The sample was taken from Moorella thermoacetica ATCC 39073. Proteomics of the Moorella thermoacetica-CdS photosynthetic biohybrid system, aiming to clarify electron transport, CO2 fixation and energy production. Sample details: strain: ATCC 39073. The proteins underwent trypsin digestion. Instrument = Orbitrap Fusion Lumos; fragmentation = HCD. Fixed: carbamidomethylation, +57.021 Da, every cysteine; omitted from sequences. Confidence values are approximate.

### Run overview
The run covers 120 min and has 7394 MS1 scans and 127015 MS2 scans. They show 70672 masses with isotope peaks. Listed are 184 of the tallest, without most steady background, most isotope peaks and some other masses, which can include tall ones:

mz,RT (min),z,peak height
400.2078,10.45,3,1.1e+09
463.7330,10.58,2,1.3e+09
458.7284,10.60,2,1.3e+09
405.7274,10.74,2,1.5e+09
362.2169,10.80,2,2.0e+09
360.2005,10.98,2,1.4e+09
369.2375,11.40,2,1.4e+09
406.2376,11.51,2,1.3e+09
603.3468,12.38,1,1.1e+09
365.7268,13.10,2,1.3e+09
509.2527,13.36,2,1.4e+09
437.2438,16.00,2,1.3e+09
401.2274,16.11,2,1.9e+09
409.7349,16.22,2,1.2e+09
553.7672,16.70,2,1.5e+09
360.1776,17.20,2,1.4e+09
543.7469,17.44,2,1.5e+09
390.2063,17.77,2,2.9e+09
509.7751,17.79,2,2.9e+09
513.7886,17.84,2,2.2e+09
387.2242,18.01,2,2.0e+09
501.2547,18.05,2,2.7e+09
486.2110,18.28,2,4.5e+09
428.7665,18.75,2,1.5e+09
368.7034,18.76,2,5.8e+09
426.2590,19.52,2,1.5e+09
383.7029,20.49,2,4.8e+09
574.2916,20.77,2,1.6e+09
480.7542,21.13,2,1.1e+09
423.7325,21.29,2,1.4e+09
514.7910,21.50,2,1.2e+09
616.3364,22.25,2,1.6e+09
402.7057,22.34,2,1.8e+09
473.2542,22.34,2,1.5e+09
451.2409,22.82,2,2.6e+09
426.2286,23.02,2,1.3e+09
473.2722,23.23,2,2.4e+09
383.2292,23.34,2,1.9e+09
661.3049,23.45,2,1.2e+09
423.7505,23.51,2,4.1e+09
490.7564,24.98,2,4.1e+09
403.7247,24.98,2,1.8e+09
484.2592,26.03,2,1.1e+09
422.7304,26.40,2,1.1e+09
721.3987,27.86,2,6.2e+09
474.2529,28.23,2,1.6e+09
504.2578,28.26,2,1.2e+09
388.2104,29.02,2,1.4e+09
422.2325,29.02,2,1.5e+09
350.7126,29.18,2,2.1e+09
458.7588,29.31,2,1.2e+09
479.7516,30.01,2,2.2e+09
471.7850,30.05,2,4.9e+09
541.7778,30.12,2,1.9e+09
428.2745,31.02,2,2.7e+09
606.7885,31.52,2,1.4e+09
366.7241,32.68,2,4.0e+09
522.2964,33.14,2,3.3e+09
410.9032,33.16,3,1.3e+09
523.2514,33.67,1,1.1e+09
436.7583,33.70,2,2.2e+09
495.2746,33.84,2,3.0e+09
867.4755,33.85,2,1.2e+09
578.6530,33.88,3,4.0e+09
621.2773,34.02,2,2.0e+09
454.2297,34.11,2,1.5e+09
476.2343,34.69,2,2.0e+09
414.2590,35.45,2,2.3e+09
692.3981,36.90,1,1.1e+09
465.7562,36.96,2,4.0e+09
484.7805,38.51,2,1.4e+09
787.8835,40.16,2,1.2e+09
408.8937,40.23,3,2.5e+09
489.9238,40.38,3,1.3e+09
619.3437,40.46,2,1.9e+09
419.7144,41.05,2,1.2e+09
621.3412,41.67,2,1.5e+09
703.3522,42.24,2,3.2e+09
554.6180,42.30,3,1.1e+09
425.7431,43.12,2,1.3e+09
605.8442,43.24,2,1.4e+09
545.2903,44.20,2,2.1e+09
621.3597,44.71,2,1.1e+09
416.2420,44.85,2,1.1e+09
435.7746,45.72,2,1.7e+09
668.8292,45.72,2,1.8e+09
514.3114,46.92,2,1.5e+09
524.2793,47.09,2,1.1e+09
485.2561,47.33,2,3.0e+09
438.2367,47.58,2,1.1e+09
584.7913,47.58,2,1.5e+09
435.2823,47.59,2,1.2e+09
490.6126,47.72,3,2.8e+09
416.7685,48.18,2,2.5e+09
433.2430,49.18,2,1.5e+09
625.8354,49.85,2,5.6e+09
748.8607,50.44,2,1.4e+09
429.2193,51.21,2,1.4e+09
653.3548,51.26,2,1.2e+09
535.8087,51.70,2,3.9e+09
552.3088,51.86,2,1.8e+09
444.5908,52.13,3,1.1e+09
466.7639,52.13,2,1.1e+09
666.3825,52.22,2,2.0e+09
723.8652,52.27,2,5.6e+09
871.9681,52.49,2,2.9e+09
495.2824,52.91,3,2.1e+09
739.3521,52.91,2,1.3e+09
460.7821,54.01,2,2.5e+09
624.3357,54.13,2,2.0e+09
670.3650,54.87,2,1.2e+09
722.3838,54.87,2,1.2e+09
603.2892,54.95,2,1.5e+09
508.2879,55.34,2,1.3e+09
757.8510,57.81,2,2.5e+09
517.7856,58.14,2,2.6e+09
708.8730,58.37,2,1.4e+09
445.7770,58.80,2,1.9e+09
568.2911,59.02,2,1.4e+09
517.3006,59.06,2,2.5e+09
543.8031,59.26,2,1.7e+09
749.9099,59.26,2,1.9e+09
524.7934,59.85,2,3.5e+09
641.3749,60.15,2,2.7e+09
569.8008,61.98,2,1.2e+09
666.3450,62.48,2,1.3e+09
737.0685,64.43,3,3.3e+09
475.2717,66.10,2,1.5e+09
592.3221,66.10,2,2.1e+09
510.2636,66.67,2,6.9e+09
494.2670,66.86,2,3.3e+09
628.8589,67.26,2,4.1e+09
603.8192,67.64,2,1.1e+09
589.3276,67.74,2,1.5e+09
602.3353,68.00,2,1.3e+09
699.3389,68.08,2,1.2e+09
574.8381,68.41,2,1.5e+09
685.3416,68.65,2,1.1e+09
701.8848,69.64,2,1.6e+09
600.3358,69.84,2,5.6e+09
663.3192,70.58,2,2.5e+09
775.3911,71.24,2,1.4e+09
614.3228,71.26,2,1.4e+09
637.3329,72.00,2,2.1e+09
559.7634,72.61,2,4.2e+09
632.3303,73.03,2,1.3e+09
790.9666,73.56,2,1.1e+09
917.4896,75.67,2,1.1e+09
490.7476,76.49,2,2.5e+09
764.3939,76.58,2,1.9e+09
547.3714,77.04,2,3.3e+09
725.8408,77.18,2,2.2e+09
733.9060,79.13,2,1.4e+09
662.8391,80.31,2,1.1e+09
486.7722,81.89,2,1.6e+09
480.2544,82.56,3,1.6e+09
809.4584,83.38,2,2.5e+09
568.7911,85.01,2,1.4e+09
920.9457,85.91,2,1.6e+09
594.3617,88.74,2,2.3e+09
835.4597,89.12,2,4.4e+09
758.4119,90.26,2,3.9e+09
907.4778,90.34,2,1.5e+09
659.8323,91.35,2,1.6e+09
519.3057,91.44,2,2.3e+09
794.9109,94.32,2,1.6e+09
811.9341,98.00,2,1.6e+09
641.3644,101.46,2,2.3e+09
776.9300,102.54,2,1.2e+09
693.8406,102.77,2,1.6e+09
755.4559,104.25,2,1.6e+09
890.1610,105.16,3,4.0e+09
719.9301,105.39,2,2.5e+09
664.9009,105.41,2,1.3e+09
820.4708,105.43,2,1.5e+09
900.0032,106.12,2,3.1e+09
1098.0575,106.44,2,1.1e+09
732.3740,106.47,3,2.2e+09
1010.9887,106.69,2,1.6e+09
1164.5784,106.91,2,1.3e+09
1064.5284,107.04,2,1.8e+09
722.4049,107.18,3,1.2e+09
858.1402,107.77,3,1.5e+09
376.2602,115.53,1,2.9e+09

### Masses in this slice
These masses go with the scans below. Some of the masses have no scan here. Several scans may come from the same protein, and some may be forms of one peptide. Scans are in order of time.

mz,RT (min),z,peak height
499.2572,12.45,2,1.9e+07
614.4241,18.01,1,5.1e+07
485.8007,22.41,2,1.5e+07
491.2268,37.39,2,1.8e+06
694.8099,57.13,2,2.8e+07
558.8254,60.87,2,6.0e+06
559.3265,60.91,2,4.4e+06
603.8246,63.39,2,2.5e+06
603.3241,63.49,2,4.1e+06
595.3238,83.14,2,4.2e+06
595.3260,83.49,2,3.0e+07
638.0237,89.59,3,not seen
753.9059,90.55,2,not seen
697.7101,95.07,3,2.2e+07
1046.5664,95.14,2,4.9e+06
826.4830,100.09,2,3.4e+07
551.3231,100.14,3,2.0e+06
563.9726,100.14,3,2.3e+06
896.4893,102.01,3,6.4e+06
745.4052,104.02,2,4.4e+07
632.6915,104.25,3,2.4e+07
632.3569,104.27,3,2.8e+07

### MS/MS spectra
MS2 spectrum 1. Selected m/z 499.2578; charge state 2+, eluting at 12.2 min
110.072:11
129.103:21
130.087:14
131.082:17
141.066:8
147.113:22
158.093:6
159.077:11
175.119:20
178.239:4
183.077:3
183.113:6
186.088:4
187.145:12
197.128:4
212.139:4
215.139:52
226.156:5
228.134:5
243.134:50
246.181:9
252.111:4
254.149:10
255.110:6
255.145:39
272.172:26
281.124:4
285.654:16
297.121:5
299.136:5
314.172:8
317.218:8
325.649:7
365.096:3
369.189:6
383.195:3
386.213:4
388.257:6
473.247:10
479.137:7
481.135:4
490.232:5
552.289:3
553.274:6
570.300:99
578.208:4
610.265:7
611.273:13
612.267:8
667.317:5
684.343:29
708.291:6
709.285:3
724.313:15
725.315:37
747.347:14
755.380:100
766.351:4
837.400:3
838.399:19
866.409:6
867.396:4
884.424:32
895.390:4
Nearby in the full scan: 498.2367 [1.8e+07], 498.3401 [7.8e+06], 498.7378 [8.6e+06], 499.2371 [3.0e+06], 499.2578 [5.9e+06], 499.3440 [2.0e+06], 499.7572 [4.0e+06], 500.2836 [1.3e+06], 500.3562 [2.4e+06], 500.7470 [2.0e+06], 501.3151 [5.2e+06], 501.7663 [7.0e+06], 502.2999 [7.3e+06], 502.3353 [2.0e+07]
Annotated peaks:
ion	m/z
y1 +R	175.119
y2 +P	272.172
y3 +N	386.213
y4 +S	473.247
y5 +P	570.300
y5 2+	285.654
y6 +N	684.343
y7 +A	755.380
y8 +E	884.424
b2 +IE	243.134
b3 +A	314.172
y1-NH3	158.093
y2-NH3	255.145
y3-NH3	369.189
y5-H2O	552.289
y5-NH3	553.274
y6-NH3	667.317
y8-H2O	866.409
y8-NH3	867.396
a2	215.139
internal AN	186.088
internal NPS-H2O	281.124
internal NPS	299.136
Matches:
  IEANPSNPR: 99%
From: Stage 0 sporulation protein A homolog (Moth_0070, Q2RMD0)

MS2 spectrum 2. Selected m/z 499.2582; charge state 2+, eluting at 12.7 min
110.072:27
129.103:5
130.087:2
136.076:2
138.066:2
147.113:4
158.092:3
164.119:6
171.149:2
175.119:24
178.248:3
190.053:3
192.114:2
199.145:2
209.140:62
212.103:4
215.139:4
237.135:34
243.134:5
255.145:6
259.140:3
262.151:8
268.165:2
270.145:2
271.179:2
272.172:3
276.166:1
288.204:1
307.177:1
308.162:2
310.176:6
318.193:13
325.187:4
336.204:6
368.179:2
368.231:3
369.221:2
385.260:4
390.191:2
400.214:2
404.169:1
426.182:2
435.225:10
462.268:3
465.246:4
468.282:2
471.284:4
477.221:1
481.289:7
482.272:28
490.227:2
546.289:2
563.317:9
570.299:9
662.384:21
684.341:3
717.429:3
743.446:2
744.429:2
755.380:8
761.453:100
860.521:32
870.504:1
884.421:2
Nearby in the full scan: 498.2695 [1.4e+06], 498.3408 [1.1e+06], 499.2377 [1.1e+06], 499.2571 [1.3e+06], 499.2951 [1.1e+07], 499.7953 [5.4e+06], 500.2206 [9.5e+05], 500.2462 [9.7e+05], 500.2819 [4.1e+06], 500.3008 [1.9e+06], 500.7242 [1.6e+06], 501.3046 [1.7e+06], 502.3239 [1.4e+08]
The same precursor as scan 1 and at about the same time. Recurring here: that scan's b2, y1, y2, y5, y6, y7 and y8.
Annotated peaks:
ion	m/z
y1 +R	175.119
y2 +P	272.172
y5 +PSN	570.299
y6 +N	684.341
y7 +A	755.380
y8 +E	884.421
b2 +IE	243.134
y1-NH3	158.092
y2-NH3	255.145
a2	215.139
Matches:
  IEANPSNPR: 90%
From: Stage 0 sporulation protein A homolog (Moth_0070, Q2RMD0)
Probable co-eluting peptide: HVVVTSVTR (2+, m/z 499.29): b2 237.135, y2 276.166, b3 336.204, y4 462.268, y5 563.317, y6 662.384, y7 761.453, y8 860.521

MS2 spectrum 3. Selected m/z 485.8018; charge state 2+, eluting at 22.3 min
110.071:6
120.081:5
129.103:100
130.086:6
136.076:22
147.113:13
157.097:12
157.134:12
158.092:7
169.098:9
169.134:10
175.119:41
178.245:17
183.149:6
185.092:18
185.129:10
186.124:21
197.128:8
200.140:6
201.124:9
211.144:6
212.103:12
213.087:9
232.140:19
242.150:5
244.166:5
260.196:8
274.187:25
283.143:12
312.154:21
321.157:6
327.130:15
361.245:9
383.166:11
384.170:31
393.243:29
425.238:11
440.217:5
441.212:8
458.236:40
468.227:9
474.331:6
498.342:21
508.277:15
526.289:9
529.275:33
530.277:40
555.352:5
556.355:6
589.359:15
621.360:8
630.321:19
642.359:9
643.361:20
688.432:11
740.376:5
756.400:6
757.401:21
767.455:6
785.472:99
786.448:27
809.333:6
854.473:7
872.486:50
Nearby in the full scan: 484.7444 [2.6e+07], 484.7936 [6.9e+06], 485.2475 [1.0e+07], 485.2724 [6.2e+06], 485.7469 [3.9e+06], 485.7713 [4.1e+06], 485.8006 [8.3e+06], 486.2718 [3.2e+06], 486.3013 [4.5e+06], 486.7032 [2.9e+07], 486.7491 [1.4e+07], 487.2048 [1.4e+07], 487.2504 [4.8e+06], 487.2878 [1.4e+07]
Annotated peaks:
ion	m/z
y1 +K	147.113
y2 +L	260.196
y3 +T	361.245
y4 +L	474.331
y5 +D	589.359
y6 +V	688.432
y7 +P	785.472
y7 2+	393.243
b2 +GK	186.124
y1-H2O	129.103
y1-NH3	130.086
y7-H2O	767.455
b2-NH3	169.098
internal PVD	312.154
internal PVDL	425.238
internal PVDLT	526.289
Matches:
  GKPVDLTLK: 99%
From: Stage 0 sporulation protein A homolog (Moth_0070, Q2RMD0)
Probable co-eluting peptide: DPNLAPEGR (2+, m/z 484.74): y1 175.119, b2 213.087, y2 232.140, b3 327.130, b4 440.217, y4 458.236, y5 529.275, y6 642.359, y7 756.400

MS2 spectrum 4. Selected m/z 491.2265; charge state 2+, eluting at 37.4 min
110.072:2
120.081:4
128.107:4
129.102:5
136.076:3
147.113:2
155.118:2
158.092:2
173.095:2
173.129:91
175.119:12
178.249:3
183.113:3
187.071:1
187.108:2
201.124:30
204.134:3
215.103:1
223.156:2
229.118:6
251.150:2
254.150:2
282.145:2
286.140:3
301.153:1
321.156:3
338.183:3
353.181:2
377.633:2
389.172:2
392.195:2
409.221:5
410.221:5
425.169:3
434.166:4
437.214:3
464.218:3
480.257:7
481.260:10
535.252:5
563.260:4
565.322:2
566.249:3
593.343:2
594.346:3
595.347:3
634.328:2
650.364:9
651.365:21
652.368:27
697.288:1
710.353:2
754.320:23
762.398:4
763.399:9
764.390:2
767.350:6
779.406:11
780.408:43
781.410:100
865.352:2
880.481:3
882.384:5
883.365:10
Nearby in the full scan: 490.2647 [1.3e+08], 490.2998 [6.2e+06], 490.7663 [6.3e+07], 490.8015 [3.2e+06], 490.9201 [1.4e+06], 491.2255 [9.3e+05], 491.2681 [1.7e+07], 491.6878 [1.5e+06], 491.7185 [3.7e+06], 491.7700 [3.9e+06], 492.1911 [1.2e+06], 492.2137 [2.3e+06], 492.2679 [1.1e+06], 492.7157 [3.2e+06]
Annotated peaks:
ion	m/z
y1 +R	175.119
y4 +EVC	563.260
y6 +GF	767.350
y7 +D	882.384
b2 +VD	215.103
y1-NH3	158.092
y7-NH3	865.352
a2	187.108
imm. F	120.081
Matches:
  VDGFEVCR: 90%
From: Stage 0 sporulation protein A homolog (Moth_0070, Q2RMD0)
Probable co-eluting peptide: TVEGLAAYR (2+, m/z 490.26): b2 201.124, y2 338.183, y3 409.221, y4 480.257, y5 593.343, y6 650.364, y7 779.406

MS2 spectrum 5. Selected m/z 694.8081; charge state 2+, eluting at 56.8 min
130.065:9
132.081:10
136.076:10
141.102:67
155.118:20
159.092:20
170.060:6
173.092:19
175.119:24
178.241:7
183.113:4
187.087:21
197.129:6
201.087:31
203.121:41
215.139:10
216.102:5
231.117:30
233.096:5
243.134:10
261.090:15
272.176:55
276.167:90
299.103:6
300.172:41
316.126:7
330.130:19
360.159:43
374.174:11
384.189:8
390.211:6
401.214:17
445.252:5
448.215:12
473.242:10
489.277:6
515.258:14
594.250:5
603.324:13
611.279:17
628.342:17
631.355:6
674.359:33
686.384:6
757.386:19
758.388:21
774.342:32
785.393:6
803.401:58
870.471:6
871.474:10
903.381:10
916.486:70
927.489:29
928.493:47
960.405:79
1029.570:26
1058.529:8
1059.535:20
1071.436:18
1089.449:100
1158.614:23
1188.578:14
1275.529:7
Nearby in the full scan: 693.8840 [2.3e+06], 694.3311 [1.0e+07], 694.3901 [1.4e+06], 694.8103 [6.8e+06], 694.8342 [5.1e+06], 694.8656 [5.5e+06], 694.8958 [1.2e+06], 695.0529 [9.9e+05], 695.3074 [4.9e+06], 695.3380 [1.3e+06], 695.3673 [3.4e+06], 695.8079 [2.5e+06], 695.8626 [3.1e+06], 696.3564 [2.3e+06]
Annotated peaks:
ion	m/z
y1 +R	175.119
y2 +T	276.167
y4 +GD	448.215
y5 +Y	611.279
y6 +Y	774.342
y7 +E	903.381
y8 +G	960.405
y9 +E	1089.449
y10 +W	1275.529
b2 +LW	300.172
y5-NH3	594.250
y9-H2O	1071.436
a2	272.176
a3	401.214
imm. Y	136.076
imm. W	159.092
Matches:
  LWEGEYYGDTR: 99%
From: Stage 0 sporulation protein A homolog (Moth_0070, Q2RMD0)
Probable co-eluting peptide: VMEIIEANVNTR (2+, m/z 694.86): b2 231.117, b3 360.159, y3 390.211, b4 473.242, y4 489.277, y5 603.324, y6 674.359, y7 803.401, y8 916.486, y9 1029.570, y10 1158.614

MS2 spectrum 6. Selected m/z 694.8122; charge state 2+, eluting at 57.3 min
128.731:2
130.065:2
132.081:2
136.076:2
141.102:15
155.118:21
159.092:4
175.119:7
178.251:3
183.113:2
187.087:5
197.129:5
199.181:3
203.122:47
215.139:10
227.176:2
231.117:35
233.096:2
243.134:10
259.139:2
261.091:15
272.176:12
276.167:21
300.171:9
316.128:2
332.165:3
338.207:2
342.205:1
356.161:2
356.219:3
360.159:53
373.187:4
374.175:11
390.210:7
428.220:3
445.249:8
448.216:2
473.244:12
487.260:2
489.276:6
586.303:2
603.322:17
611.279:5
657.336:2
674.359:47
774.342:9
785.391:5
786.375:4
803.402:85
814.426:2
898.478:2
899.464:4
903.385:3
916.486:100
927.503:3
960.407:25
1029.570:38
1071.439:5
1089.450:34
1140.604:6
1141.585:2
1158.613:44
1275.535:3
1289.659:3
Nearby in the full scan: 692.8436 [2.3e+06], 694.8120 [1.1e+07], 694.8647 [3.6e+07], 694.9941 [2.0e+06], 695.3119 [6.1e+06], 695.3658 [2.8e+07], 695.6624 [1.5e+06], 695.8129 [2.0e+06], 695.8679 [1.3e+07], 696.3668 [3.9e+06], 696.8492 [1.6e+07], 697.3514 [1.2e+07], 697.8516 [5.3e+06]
The same precursor as scan 5. Recurring here: that scan's y2, y4, y5, y6, y7, y8, y9 and y10.
Annotated peaks:
ion	m/z
y1 +R	175.119
y2 +T	276.167
y4 +GD	448.216
y5 +Y	611.279
y6 +Y	774.342
y7 +E	903.385
y8 +G	960.407
y9 +E	1089.450
y10 +W	1275.535
b2 +LW	300.171
y2-NH3	259.139
y3-H2O	373.187
y9-H2O	1071.439
a2	272.176
imm. Y	136.076
imm. W	159.092
Matches:
  LWEGEYYGDTR: 99%
From: Stage 0 sporulation protein A homolog (Moth_0070, Q2RMD0)
Probable co-eluting peptide: VMEIIEANVNTR (2+, m/z 694.86): b2 231.117, b3 360.159, y3 390.210, b4 473.244, y4 489.276, y5 603.322, y6 674.359, y7 803.402, y8 916.486, y9 1029.570, y10 1158.613, y11 1289.659

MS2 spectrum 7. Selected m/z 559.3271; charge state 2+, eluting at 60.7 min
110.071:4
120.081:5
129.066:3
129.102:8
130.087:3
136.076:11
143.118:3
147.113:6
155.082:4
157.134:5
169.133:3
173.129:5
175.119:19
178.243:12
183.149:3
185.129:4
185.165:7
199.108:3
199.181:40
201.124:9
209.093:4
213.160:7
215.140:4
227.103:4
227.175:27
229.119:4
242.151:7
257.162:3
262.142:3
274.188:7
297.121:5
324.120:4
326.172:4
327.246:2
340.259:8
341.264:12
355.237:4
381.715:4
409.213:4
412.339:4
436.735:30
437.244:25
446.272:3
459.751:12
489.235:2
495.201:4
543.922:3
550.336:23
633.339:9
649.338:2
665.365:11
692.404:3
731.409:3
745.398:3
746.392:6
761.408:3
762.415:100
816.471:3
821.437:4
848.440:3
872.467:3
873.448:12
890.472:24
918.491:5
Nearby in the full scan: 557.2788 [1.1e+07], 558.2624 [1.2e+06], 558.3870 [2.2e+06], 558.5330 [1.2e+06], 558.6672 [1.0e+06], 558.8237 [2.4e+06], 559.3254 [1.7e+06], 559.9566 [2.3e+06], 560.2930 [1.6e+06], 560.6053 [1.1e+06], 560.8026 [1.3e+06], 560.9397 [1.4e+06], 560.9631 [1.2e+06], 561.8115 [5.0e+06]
Annotated peaks:
ion	m/z
y1 +R	175.119
y2 +V	274.188
y4 +LY	550.336
y5 +D	665.365
y6 +P	762.415
y6 2+	381.715
y7 +Q	890.472
b2 +LL	227.175
b3 +Q	355.237
y2-NH3	257.162
y7-H2O	872.467
y7-NH3	873.448
y7-H2O 2+	436.735
a2	199.181
internal DL-CO	201.124
internal DL	229.119
internal LQ	242.151
internal PDL	326.172
internal PDLY	489.235
imm. Y	136.076
Matches:
  LLQPDLYVR selected as M+1: 99%
From: HAD-superfamily phosphatase subfamily IIIA (Moth_1559, Q2RI71)

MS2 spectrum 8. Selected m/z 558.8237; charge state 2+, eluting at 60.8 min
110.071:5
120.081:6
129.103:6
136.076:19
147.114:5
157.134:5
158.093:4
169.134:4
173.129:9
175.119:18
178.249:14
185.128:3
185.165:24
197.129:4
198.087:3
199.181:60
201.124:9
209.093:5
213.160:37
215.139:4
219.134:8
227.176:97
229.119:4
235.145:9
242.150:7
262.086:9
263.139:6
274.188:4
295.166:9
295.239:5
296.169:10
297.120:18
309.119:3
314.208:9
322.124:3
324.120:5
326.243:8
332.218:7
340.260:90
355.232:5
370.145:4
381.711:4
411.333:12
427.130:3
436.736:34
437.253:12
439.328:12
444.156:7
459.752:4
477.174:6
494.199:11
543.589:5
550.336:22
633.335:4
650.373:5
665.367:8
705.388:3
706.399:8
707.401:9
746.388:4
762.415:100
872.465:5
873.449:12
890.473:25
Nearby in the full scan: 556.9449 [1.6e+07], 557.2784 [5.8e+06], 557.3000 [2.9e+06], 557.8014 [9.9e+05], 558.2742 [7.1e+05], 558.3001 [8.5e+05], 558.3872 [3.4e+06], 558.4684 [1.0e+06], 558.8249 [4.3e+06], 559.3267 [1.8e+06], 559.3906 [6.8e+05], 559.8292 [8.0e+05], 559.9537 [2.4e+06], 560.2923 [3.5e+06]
Annotated peaks:
ion	m/z
y1 +R	175.119
y2 +V	274.188
y3 +Y	437.253
y4 +L	550.336
y5 +D	665.367
y6 +P	762.415
y6 2+	381.711
y7 +Q	890.473
b2 +LL	227.176
b3 +Q	355.232
y1-NH3	158.093
y7-H2O	872.465
y7-NH3	873.449
y7-H2O 2+	436.736
a2	199.181
internal DL-CO	201.124
internal DL	229.119
internal YV-CO	235.145
internal LQ	242.150
internal YV	263.139
imm. Y	136.076
Matches:
  LLQPDLYVR: 99%
From: HAD-superfamily phosphatase subfamily IIIA (Moth_1559, Q2RI71)

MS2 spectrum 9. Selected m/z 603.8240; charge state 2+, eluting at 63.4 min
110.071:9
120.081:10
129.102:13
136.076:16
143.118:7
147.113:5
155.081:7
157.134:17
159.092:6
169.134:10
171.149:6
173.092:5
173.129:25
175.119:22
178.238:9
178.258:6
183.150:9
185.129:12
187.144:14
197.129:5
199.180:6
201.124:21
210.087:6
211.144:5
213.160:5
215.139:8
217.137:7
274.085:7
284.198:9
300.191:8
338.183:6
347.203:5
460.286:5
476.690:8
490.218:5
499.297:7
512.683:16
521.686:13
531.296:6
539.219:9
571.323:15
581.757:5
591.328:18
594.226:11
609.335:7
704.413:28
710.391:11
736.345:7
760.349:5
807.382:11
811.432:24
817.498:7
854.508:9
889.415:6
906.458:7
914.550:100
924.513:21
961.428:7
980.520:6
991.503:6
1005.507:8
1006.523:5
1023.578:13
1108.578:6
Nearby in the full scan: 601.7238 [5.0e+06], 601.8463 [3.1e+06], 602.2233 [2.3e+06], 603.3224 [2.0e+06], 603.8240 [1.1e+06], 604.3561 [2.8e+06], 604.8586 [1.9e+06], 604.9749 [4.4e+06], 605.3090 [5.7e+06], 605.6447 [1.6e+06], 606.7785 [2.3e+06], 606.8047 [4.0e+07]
Annotated peaks:
ion	m/z
y1 +R	175.119
y3 +TA	347.203
y4 +L	460.286
y5 +M	591.328
y6 +L	704.413
y7 +I	817.498
y8 +P	914.550
y9 2+ +M[Oxidation]	531.296
y9-CH4SO 2+	499.297
b3-H2O	274.085
precursor-CH4SO 2+	571.323
Matches:
  GSM[Oxidation]PILMLTAR selected as M+1: 99%
From: Stage 0 sporulation protein A homolog (Moth_0070, Q2RMD0)

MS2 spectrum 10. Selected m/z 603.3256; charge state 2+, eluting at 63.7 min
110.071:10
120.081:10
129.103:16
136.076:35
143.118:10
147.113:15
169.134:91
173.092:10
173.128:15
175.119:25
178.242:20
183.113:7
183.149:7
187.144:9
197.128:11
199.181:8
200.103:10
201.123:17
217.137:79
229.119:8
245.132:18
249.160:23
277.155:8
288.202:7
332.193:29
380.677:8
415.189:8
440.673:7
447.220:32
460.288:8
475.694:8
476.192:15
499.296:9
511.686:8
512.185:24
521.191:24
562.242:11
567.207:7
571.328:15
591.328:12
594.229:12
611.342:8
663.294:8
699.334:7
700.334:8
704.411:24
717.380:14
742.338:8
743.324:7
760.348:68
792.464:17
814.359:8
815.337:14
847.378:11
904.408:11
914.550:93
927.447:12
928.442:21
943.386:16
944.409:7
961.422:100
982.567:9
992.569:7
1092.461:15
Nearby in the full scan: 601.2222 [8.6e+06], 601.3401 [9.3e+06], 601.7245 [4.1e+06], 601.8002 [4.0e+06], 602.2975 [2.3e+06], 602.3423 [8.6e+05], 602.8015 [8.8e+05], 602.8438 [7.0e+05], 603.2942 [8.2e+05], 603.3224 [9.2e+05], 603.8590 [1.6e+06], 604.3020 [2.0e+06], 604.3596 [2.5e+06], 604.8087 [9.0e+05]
Annotated peaks:
ion	m/z
y1 +R	175.119
y4 +LTA	460.288
y5 +M	591.328
y6 +L	704.411
y8 +PI	914.550
precursor-CH4SO 2+	571.328
Matches:
  GSM[Oxidation]PILMLTAR: 90%
From: Stage 0 sporulation protein A homolog (Moth_0070, Q2RMD0)

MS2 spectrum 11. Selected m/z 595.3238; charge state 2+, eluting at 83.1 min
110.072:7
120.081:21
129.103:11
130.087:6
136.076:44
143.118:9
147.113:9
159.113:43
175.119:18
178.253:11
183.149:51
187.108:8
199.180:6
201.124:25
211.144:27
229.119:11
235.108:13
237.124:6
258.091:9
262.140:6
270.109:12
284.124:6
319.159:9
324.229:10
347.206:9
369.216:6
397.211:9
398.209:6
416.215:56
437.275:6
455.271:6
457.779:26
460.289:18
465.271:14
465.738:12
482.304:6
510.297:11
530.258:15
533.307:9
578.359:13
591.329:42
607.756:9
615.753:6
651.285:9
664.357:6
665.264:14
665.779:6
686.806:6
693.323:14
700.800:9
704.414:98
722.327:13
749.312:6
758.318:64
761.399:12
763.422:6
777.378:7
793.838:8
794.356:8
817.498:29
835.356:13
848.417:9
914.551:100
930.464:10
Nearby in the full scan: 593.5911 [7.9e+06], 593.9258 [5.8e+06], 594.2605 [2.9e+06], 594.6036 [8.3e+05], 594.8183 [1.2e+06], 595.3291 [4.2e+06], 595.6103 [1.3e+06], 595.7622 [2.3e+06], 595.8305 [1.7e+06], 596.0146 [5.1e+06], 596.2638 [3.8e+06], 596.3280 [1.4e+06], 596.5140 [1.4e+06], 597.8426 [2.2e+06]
Against scan 10, this peptide measures about 16.00 Da lighter. The peaks in common include that scan's y1, y4, y5, y6 and y8.
Annotated peaks:
ion	m/z
y1 +R	175.119
y3 +TA	347.206
y4 +L	460.289
y5 +M	591.329
y6 +L	704.414
y7 +I	817.498
y8 +P	914.551
y8 2+	457.779
b3-H2O	258.091
internal PIL	324.229
internal MPIL	455.271
Matches:
  GSMPILMLTAR: 99%
From: Stage 0 sporulation protein A homolog (Moth_0070, Q2RMD0)

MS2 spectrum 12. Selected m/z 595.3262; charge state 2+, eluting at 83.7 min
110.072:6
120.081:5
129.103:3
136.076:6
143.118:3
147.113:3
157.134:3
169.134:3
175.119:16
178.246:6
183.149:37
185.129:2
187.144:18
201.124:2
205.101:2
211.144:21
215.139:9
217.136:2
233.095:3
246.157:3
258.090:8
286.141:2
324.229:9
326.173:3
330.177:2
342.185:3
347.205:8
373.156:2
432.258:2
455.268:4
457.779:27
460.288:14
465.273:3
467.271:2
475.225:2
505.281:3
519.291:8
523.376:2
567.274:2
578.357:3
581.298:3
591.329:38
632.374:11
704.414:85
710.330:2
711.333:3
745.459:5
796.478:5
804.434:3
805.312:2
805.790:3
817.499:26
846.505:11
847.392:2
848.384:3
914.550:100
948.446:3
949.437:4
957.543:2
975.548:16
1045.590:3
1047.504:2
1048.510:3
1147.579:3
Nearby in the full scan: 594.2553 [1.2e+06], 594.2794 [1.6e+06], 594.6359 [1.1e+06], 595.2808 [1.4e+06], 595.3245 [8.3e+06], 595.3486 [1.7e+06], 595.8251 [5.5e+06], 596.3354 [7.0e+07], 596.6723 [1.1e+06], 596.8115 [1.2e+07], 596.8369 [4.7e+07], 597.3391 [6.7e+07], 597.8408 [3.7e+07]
Same precursor as scan 11. The peaks in common include scan 11's y1, y3, y4, y5, y6, y7, y8 and y8 2+.
Annotated peaks:
ion	m/z
y1 +R	175.119
y2 +A	246.157
y3 +T	347.205
y4 +L	460.288
y5 +M	591.329
y6 +L	704.414
y7 +I	817.499
y8 +P	914.550
y8 2+	457.779
y9 +M	1045.590
b4	373.156
y3-NH3	330.177
b3-H2O	258.090
internal PI-CO	183.149
internal LT-CO	187.144
internal PI	211.144
internal LT	215.139
internal PIL	324.229
internal MPI	342.185
internal MPIL	455.268
Matches:
  GSMPILMLTAR: 99%
From: Stage 0 sporulation protein A homolog (Moth_0070, Q2RMD0)

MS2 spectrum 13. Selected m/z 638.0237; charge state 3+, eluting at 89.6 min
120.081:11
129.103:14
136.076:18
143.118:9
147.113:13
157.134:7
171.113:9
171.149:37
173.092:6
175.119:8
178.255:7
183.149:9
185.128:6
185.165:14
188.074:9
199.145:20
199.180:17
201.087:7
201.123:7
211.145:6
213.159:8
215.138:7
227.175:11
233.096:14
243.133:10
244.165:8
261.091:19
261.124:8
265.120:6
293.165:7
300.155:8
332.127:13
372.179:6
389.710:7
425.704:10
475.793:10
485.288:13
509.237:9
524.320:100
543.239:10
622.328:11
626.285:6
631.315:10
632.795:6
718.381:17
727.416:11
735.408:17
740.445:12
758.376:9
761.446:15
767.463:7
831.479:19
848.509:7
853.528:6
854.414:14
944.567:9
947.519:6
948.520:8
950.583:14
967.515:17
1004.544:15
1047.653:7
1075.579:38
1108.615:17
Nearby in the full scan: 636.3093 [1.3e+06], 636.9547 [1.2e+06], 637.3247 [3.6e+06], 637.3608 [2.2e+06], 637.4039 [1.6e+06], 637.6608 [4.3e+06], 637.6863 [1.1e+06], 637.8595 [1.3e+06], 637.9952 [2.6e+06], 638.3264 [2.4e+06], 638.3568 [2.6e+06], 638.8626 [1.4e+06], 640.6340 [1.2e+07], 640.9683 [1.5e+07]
Annotated peaks:
ion	m/z
y1 +K	147.113
y2 +P	244.165
y6	718.381
y7 +L	831.479
y8 +I	944.567
b2 +AE	201.087
b8	854.414
b9 +I	967.515
y1-H2O	129.103
y7-CH4SO	767.463
a2	173.092
Matches:
  AEAEKPDLIILDVM[Oxidation]LPK selected as M+1: 85%
From: Stage 0 sporulation protein A homolog (Moth_0070, Q2RMD0)

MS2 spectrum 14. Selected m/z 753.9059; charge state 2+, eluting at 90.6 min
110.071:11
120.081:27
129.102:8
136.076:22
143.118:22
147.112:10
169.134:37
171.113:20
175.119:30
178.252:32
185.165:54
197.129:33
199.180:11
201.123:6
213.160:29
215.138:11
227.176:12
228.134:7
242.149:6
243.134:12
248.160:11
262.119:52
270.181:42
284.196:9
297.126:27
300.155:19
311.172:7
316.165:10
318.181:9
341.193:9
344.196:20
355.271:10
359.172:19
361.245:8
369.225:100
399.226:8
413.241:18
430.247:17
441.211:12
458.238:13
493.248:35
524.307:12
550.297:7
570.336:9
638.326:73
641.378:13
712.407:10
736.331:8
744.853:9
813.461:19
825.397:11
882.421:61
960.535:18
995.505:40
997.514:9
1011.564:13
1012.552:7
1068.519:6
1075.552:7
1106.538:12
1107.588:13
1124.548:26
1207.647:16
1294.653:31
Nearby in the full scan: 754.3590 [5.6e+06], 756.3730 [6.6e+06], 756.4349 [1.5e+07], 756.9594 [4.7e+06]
Annotated peaks:
ion	m/z
y1 +K	147.112
y2 +T	248.160
y3 +L	361.245
y4 +Y	524.307
y7 +ADD	825.397
y8 +G	882.421
y9 +L	995.505
y10 +E	1124.548
y12 +GL	1294.653
b2 +VL	213.160
b3 +G	270.181
y1-H2O	129.102
y10-H2O	1106.538
a2	185.165
internal LGA	242.149
internal LGL	284.196
internal GLE	300.155
internal LGLE	413.241
imm. Y	136.076
Matches:
  VLGLELGADDYLTK: 99%
From: Stage 0 sporulation protein A homolog (Moth_0070, Q2RMD0)

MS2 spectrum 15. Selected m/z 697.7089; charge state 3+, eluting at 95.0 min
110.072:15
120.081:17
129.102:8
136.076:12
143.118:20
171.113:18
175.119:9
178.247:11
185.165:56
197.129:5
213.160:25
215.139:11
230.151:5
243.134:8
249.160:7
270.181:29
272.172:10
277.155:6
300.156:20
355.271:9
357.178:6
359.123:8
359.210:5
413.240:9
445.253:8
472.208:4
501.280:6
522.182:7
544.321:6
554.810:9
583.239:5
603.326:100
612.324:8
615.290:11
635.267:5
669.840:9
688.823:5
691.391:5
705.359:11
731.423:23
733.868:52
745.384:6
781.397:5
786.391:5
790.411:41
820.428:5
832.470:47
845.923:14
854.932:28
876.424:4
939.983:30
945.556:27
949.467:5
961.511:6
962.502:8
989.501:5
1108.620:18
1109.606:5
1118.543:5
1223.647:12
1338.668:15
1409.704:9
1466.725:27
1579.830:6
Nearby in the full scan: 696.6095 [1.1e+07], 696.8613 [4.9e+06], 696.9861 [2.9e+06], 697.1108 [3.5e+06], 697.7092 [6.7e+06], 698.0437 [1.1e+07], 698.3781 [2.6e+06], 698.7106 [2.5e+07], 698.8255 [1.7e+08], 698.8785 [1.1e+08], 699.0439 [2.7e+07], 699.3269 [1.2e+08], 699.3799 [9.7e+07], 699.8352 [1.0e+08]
Relative to scan 14, the neutral mass is about 584.31 Da heavier. Shared peaks include that scan's b2 and b3. Shifted by that mass: scan 14's y1 to 731.423 (y6 here), y2 to 832.470 (y7 here), y3 to 945.556 (y8 here), y4 to 1108.620 (y9 here), y7 to 1409.704 (y12 here).
Annotated peaks:
ion	m/z
y1 +R	175.119
y2 +P	272.172
y5 +PFS	603.326
y6 +K	731.423
y7 +T	832.470
y8 +L	945.556
y9 +Y	1108.620
y9 2+	554.810
y10 +D	1223.647
y10 2+	612.324
y11 +D	1338.668
y11 2+	669.840
y12 +A	1409.704
y12 2+	705.359
y13 +G	1466.725
y13 2+	733.868
y14 +L	1579.830
y14 2+	790.411
y15 2+ +E	854.932
y17 2+ +GL	939.983
b2 +VL	213.160
b3 +G	270.181
y14-H2O 2+	781.397
y15-H2O 2+	845.923
a2	185.165
internal LG-CO	143.118
internal LG	171.113
internal LT-H2O	197.129
internal LT	215.139
internal TK	230.151
internal LE	243.134
internal YL-CO	249.160
internal YL	277.155
internal GLE	300.156
internal LGAD	357.178
internal GADD	359.123
internal LGLE	413.240
imm. F	120.081
imm. Y	136.076
Matches:
  VLGLELGADDYLTKPFSPR: 99%
From: Stage 0 sporulation protein A homolog (Moth_0070, Q2RMD0)

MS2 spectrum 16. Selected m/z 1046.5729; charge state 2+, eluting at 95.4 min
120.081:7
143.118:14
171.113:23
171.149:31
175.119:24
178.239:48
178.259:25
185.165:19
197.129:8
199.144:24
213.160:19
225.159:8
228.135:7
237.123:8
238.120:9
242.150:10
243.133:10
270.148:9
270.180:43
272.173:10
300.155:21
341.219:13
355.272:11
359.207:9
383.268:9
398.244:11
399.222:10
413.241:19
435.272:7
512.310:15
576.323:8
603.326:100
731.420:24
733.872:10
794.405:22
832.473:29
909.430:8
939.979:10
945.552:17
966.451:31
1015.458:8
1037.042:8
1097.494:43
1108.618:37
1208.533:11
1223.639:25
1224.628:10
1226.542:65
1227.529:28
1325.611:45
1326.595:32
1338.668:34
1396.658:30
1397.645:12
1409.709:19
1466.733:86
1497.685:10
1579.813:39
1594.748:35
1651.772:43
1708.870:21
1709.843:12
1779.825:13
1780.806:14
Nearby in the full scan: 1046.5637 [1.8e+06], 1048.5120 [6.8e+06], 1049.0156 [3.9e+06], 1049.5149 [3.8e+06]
Annotated peaks:
ion	m/z
y1 +R	175.119
y2 +P	272.173
y3 +S	359.207
y5 +PF	603.326
y6 +K	731.420
y7 +T	832.473
y8 +L	945.552
y9 +Y	1108.618
y10 +D	1223.639
y11 +D	1338.668
y12 +A	1409.709
y13 +G	1466.733
y13 2+	733.872
y14 +L	1579.813
y15 +E	1708.870
y17 2+ +GL	939.979
b2 +VL	213.160
b3 +G	270.180
b4 +L	383.268
b5 +E	512.310
a2	185.165
a4	355.272
internal LG-CO	143.118
internal LG	171.113
internal LGA	242.150
internal LE	243.133
internal GLE	300.155
internal LGLE	413.241
imm. F	120.081
Matches:
  VLGLELGADDYLTKPFSPR selected as M+1: 90%
From: Stage 0 sporulation protein A homolog (Moth_0070, Q2RMD0)

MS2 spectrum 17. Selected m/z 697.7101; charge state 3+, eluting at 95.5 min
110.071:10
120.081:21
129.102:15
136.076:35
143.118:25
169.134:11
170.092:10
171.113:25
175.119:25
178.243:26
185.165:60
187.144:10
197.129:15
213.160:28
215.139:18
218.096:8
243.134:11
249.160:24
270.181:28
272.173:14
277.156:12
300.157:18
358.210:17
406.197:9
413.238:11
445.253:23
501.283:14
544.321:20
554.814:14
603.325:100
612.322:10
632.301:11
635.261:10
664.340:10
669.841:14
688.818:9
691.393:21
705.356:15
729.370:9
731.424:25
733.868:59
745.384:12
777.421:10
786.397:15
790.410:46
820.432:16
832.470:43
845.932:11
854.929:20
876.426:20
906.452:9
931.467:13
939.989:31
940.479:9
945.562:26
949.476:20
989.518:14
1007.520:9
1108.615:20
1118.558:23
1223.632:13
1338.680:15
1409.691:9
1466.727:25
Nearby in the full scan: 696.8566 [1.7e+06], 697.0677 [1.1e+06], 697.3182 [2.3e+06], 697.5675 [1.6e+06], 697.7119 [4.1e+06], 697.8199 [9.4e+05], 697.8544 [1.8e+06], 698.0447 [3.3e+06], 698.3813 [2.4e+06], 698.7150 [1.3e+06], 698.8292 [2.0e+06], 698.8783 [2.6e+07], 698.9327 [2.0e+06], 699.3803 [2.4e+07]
Same precursor as scan 15. The peaks in common include that scan's y11 2+, y12, y12 2+, y13, y13 2+, y14 2+, y15 2+ and y17 2+.
Annotated peaks:
ion	m/z
y1 +R	175.119
y2 +P	272.173
y5 +PFS	603.325
y6 +K	731.424
y7 +T	832.470
y8 +L	945.562
y9 +Y	1108.615
y9 2+	554.814
y10 +D	1223.632
y10 2+	612.322
y11 +D	1338.680
y11 2+	669.841
y12 +A	1409.691
y12 2+	705.356
y13 +G	1466.727
y13 2+	733.868
y14 2+ +L	790.410
y15 2+ +E	854.929
y17 2+ +GL	939.989
b2 +VL	213.160
b3 +G	270.181
y15-H2O 2+	845.932
y17-NH3 2+	931.467
a2	185.165
internal LG-CO	143.118
internal LG	171.113
internal LT-CO	187.144
internal LT-H2O	197.129
internal LT	215.139
internal LE	243.134
internal YL-CO	249.160
internal YL	277.156
internal GLE	300.157
internal LGLE	413.238
imm. F	120.081
imm. Y	136.076
Matches:
  VLGLELGADDYLTKPFSPR: 99%
From: Stage 0 sporulation protein A homolog (Moth_0070, Q2RMD0)

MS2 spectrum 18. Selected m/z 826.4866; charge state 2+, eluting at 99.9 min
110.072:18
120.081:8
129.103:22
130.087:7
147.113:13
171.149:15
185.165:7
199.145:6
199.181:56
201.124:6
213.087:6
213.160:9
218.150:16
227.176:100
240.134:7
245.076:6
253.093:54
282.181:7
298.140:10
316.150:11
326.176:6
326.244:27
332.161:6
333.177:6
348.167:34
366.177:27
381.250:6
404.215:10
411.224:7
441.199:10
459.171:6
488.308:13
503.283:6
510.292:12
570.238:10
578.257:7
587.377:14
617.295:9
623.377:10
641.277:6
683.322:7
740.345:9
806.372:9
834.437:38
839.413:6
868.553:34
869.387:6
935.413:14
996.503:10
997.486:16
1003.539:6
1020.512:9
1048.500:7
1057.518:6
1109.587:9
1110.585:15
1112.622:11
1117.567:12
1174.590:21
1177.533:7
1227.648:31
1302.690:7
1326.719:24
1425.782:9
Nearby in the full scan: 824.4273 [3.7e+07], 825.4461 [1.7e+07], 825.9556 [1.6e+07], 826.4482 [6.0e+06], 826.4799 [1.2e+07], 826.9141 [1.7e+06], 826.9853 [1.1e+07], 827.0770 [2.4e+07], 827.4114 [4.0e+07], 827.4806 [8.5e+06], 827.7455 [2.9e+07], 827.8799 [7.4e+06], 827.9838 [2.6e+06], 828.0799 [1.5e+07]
Annotated peaks:
ion	m/z
y1 +K	147.113
y4 +ELV	488.308
y5 +V	587.377
y8 +PAI	868.553
y10 +DE	1112.622
y11 +D	1227.648
y12 +V	1326.719
y13 +V	1425.782
b2 +IL	227.176
b3 +V	326.244
y1-H2O	129.103
y1-NH3	130.087
a2	199.181
internal PAI	282.181
internal EPA	298.140
internal PAIV	381.250
internal EPAI	411.224
internal VDDE	459.171
internal PAIVE	510.292
internal PAIVEL	623.377
Matches:
  ILVVDDEPAIVELVK: 90%
From: Stage 0 sporulation protein A homolog (Moth_0070, Q2RMD0)
Probable co-eluting peptide: HDIPDLDELEKGPWPSFVADAK (3+, m/z 827.08): y2 218.150, b2 253.093, y3 333.177, b3 366.177, y4 404.215, y5 503.283, b5 578.257, b7 806.372, y8 834.437, b8 935.413, y9 1020.512, b9 1048.500, y10 1117.567, y11 1174.590, b10 1177.533, y12 1302.690

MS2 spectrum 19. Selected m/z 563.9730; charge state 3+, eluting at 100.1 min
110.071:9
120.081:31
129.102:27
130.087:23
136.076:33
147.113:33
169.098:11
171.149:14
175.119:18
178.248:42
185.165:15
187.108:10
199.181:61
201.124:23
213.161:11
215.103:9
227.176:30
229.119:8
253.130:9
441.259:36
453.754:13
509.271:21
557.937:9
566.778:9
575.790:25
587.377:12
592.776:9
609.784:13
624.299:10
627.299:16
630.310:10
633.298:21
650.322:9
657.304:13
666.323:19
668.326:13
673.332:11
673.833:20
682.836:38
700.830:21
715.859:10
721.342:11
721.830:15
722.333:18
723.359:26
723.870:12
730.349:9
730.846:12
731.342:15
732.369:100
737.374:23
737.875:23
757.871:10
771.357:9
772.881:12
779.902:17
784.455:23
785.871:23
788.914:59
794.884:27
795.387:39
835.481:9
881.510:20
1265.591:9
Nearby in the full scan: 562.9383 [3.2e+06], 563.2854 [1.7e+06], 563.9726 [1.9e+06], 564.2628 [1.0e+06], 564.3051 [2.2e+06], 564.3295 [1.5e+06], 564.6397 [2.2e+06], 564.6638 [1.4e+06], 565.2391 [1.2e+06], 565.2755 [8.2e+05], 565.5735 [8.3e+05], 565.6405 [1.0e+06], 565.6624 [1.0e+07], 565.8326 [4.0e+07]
Against scan 18, this peptide measures about 37.94 Da heavier. Shared peaks include scan 18's b2, y1 and y5. Moved by the same mass: that scan's y11 to 1265.591.
Annotated peaks:
ion	m/z
y1 +K	147.113
y5	587.377
y10 2+	575.790
y11 +D	1265.591
y11 2+	633.298
y12 2+ +V	682.836
y13 2+ +V	732.369
y14 2+ +L	788.914
b2 +IL	227.176
y1-H2O	129.102
y1-NH3	130.087
y10-H2O 2+	566.778
y11-H2O 2+	624.299
y12-H2O 2+	673.833
y13-H2O 2+	723.359
y14-H2O 2+	779.902
a2	199.181
Matches:
  ILVVDDEPAIVELVK with a calcium ion in place of two protons (+37.947 Da); the site is not settled: 90%
From: Stage 0 sporulation protein A homolog (Moth_0070, Q2RMD0)

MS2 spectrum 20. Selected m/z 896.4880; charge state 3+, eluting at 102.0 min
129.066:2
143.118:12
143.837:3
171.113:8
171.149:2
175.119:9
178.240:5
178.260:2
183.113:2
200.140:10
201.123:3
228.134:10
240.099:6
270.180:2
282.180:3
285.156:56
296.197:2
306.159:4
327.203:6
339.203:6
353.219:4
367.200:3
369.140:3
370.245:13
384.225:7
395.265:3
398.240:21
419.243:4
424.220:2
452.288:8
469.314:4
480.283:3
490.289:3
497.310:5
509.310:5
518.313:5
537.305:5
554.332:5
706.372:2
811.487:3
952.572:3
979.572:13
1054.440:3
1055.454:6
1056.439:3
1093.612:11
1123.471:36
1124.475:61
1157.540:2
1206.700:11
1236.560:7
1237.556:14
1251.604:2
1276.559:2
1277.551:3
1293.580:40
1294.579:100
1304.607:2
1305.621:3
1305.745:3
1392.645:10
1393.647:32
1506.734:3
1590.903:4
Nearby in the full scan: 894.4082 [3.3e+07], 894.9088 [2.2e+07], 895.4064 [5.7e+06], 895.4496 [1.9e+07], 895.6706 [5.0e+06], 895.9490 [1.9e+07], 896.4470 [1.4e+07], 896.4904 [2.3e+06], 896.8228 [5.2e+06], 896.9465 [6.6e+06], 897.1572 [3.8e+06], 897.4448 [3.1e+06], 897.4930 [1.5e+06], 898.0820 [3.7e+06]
Annotated peaks:
ion	m/z
y1 +R	175.119
y7	811.487
y9 +PA	979.572
y9 2+	490.289
y10 +N	1093.612
y11 +I	1206.700
y15	1590.903
b2-NH3	240.099
b12-H2O	1251.604
Matches:
  QQQNDGIITVGDLVINPASHLVTVR: 90%
From: Stage 0 sporulation protein A homolog (Moth_0070, Q2RMD0)

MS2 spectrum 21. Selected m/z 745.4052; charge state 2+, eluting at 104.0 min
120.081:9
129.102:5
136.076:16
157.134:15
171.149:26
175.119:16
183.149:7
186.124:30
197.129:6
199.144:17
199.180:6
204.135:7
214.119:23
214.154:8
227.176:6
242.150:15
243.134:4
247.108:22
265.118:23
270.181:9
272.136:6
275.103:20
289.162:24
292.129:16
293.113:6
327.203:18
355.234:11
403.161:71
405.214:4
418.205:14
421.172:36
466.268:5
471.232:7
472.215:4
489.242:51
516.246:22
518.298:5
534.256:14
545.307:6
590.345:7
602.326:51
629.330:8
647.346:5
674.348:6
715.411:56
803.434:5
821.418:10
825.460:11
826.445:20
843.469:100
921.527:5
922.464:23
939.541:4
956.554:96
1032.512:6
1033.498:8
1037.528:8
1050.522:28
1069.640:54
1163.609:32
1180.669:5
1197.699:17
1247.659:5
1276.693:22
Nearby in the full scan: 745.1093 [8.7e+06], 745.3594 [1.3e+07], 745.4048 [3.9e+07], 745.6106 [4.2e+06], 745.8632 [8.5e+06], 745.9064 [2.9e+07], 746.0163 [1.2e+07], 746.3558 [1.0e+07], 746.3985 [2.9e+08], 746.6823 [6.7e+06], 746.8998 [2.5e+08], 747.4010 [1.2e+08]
Annotated peaks:
ion	m/z
y1 +R	175.119
y2 +N	289.162
y3 +E	418.205
y4 +A	489.242
y5 +L	602.326
y6 +L	715.411
y7 +Q	843.469
y8 +L	956.554
y9 +L	1069.640
y10 +Q	1197.699
b2 +EY	293.113
b3 +Q	421.172
b4 +L	534.256
b5 +L	647.346
y2-NH3	272.136
y4-H2O	471.232
y4-NH3	472.215
y7-H2O	825.460
y7-NH3	826.445
y10-NH3	1180.669
y10-H2O 2+	590.345
b2-H2O	275.103
b3-H2O	403.161
b4-H2O	516.246
b5-H2O	629.330
a2	265.118
internal LL-CO	199.180
internal QL-CO	214.154
internal LL	227.176
internal QL	242.150
internal YQ	292.129
internal QLL	355.234
internal YQL	405.214
internal YQLL	518.298
imm. Y	136.076
Matches:
  EYQLLQLLAENR: 99%
From: Stage 0 sporulation protein A homolog (Moth_0070, Q2RMD0)

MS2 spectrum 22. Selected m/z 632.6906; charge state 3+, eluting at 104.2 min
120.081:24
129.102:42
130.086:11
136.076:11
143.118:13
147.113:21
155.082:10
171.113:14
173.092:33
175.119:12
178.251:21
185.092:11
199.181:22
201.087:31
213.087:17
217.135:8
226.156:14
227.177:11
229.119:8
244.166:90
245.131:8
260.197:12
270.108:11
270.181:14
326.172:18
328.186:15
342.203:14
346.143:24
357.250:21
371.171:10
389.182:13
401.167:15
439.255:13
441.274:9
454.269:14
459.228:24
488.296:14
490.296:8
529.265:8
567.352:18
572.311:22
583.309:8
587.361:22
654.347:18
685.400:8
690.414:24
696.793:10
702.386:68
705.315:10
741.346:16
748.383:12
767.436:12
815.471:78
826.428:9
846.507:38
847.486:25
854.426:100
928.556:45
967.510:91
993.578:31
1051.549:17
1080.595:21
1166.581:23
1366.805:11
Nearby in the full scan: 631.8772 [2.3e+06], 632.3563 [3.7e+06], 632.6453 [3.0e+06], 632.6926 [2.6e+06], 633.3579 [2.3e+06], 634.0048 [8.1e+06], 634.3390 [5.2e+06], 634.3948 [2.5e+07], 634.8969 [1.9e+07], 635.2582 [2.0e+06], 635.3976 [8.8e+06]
Annotated peaks:
ion	m/z
y1 +K	147.113
y2 +P	244.166
y3 +L	357.250
y5 +VM	587.361
y6 +D	702.386
y7 +L	815.471
y8 +I	928.556
y12	1366.805
b2 +AE	201.087
b4 +AE	401.167
b5 +K	529.265
b7 +PD	741.346
b7 2+	371.171
b8 +L	854.426
b9 +I	967.510
b10 +I	1080.595
y1-H2O	129.102
y1-NH3	130.086
y2-H2O	226.156
a2	173.092
a8	826.428
internal PD-CO	185.092
internal LI-CO	199.181
internal PD	213.087
internal ML-CO	217.135
internal LI	227.177
internal DL	229.119
internal ML	245.131
internal PDL	326.172
internal LDV	328.186
internal DLI	342.203
internal DVM	346.143
internal PDLI	439.255
internal ILDV	441.274
internal KPDL	454.269
internal LDVM	459.228
Matches:
  AEAEKPDLIILDVMLPK selected as M+1: 99%
From: Stage 0 sporulation protein A homolog (Moth_0070, Q2RMD0)

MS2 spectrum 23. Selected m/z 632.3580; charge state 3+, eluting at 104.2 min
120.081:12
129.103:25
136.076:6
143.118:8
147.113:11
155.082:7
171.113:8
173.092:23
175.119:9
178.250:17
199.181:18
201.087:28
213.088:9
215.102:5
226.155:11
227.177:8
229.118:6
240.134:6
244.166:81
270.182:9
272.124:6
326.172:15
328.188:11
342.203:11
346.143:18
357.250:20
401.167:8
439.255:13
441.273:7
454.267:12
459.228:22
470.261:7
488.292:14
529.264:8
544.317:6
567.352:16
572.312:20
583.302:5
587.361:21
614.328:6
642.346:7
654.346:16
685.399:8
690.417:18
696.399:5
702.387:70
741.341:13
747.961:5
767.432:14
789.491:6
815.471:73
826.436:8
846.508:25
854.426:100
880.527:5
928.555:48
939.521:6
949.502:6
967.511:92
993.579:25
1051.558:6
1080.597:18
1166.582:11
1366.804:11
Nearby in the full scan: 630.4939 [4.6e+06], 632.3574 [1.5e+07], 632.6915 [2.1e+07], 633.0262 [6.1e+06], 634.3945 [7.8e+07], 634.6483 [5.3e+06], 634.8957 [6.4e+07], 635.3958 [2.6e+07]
Annotated peaks:
ion	m/z
y1 +K	147.113
y2 +P	244.166
y3 +L	357.250
y4 +M	488.292
y5 +V	587.361
y6 +D	702.387
y7 +L	815.471
y8 +I	928.555
y12	1366.804
b2 +AE	201.087
b3 +A	272.124
b4 +E	401.167
b5 +K	529.264
b7 +PD	741.341
b8 +L	854.426
b9 +I	967.511
b10 +I	1080.597
y1-H2O	129.103
y2-H2O	226.155
b9-H2O	949.502
a2	173.092
a8	826.436
a9	939.521
internal LI-CO	199.181
internal PD	213.088
internal DV	215.102
internal LI	227.177
internal DL	229.118
internal PDL	326.172
internal LDV	328.188
internal DLI	342.203
internal DVM	346.143
internal PDLI	439.255
internal ILDV	441.273
internal KPDL	454.267
internal LDVM	459.228
Matches:
  AEAEKPDLIILDVMLPK: 99%
From: Stage 0 sporulation protein A homolog (Moth_0070, Q2RMD0)

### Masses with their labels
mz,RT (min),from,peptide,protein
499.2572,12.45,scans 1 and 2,IEANPSNPR,Stage 0 sporulation protein A homolog (Q2RMD0)
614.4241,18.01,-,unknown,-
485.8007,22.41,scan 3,GKPVDLTLK,Stage 0 sporulation protein A homolog (Q2RMD0)
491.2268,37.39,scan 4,VDGFEVCR,Stage 0 sporulation protein A homolog (Q2RMD0)
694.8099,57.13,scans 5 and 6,LWEGEYYGDTR,Stage 0 sporulation protein A homolog (Q2RMD0)
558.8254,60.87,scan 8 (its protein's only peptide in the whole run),LLQPDLYVR,HAD-superfamily phosphatase subfamily IIIA (Q2RI71) (rests on one peptide)
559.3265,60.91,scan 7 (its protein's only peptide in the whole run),LLQPDLYVR selected as M+1,HAD-superfamily phosphatase subfamily IIIA (Q2RI71) (rests on one peptide)
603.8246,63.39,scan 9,GSM[Oxidation]PILMLTAR selected as M+1,Stage 0 sporulation protein A homolog (Q2RMD0)
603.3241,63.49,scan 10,GSM[Oxidation]PILMLTAR,Stage 0 sporulation protein A homolog (Q2RMD0)
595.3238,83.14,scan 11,GSMPILMLTAR,Stage 0 sporulation protein A homolog (Q2RMD0)
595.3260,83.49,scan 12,GSMPILMLTAR,Stage 0 sporulation protein A homolog (Q2RMD0)
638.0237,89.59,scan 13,AEAEKPDLIILDVM[Oxidation]LPK selected as M+1,Stage 0 sporulation protein A homolog (Q2RMD0)
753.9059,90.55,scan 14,VLGLELGADDYLTK,Stage 0 sporulation protein A homolog (Q2RMD0)
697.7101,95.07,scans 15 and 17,VLGLELGADDYLTKPFSPR,Stage 0 sporulation protein A homolog (Q2RMD0)
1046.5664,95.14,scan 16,VLGLELGADDYLTKPFSPR selected as M+1,Stage 0 sporulation protein A homolog (Q2RMD0)
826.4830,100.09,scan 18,ILVVDDEPAIVELVK,Stage 0 sporulation protein A homolog (Q2RMD0)
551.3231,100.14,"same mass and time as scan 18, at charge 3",ILVVDDEPAIVELVK,Stage 0 sporulation protein A homolog (Q2RMD0)
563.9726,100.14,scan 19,"ILVVDDEPAIVELVK plus a calcium ion in place of two protons (+37.947 Da), site not determined",Stage 0 sporulation protein A homolog (Q2RMD0)
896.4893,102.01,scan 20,QQQNDGIITVGDLVINPASHLVTVR,Stage 0 sporulation protein A homolog (Q2RMD0)
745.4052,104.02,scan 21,EYQLLQLLAENR,Stage 0 sporulation protein A homolog (Q2RMD0)
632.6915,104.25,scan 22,AEAEKPDLIILDVMLPK selected as M+1,Stage 0 sporulation protein A homolog (Q2RMD0)
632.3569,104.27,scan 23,AEAEKPDLIILDVMLPK,Stage 0 sporulation protein A homolog (Q2RMD0)

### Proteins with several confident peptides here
- Scans 1, 2, 3, 4, 5, 6, 9, 10, 11, 12, 13, 14, 15, 16, 17, 18, 19, 20, 21, 22 and 23: 11 peptides of Stage 0 sporulation protein A homolog (Moth_0070, Q2RMD0). These scans cover residues 7-21, 44-68, 74-84, 91-109, 126-171, 184-194 and 207-215 of its 229 residues.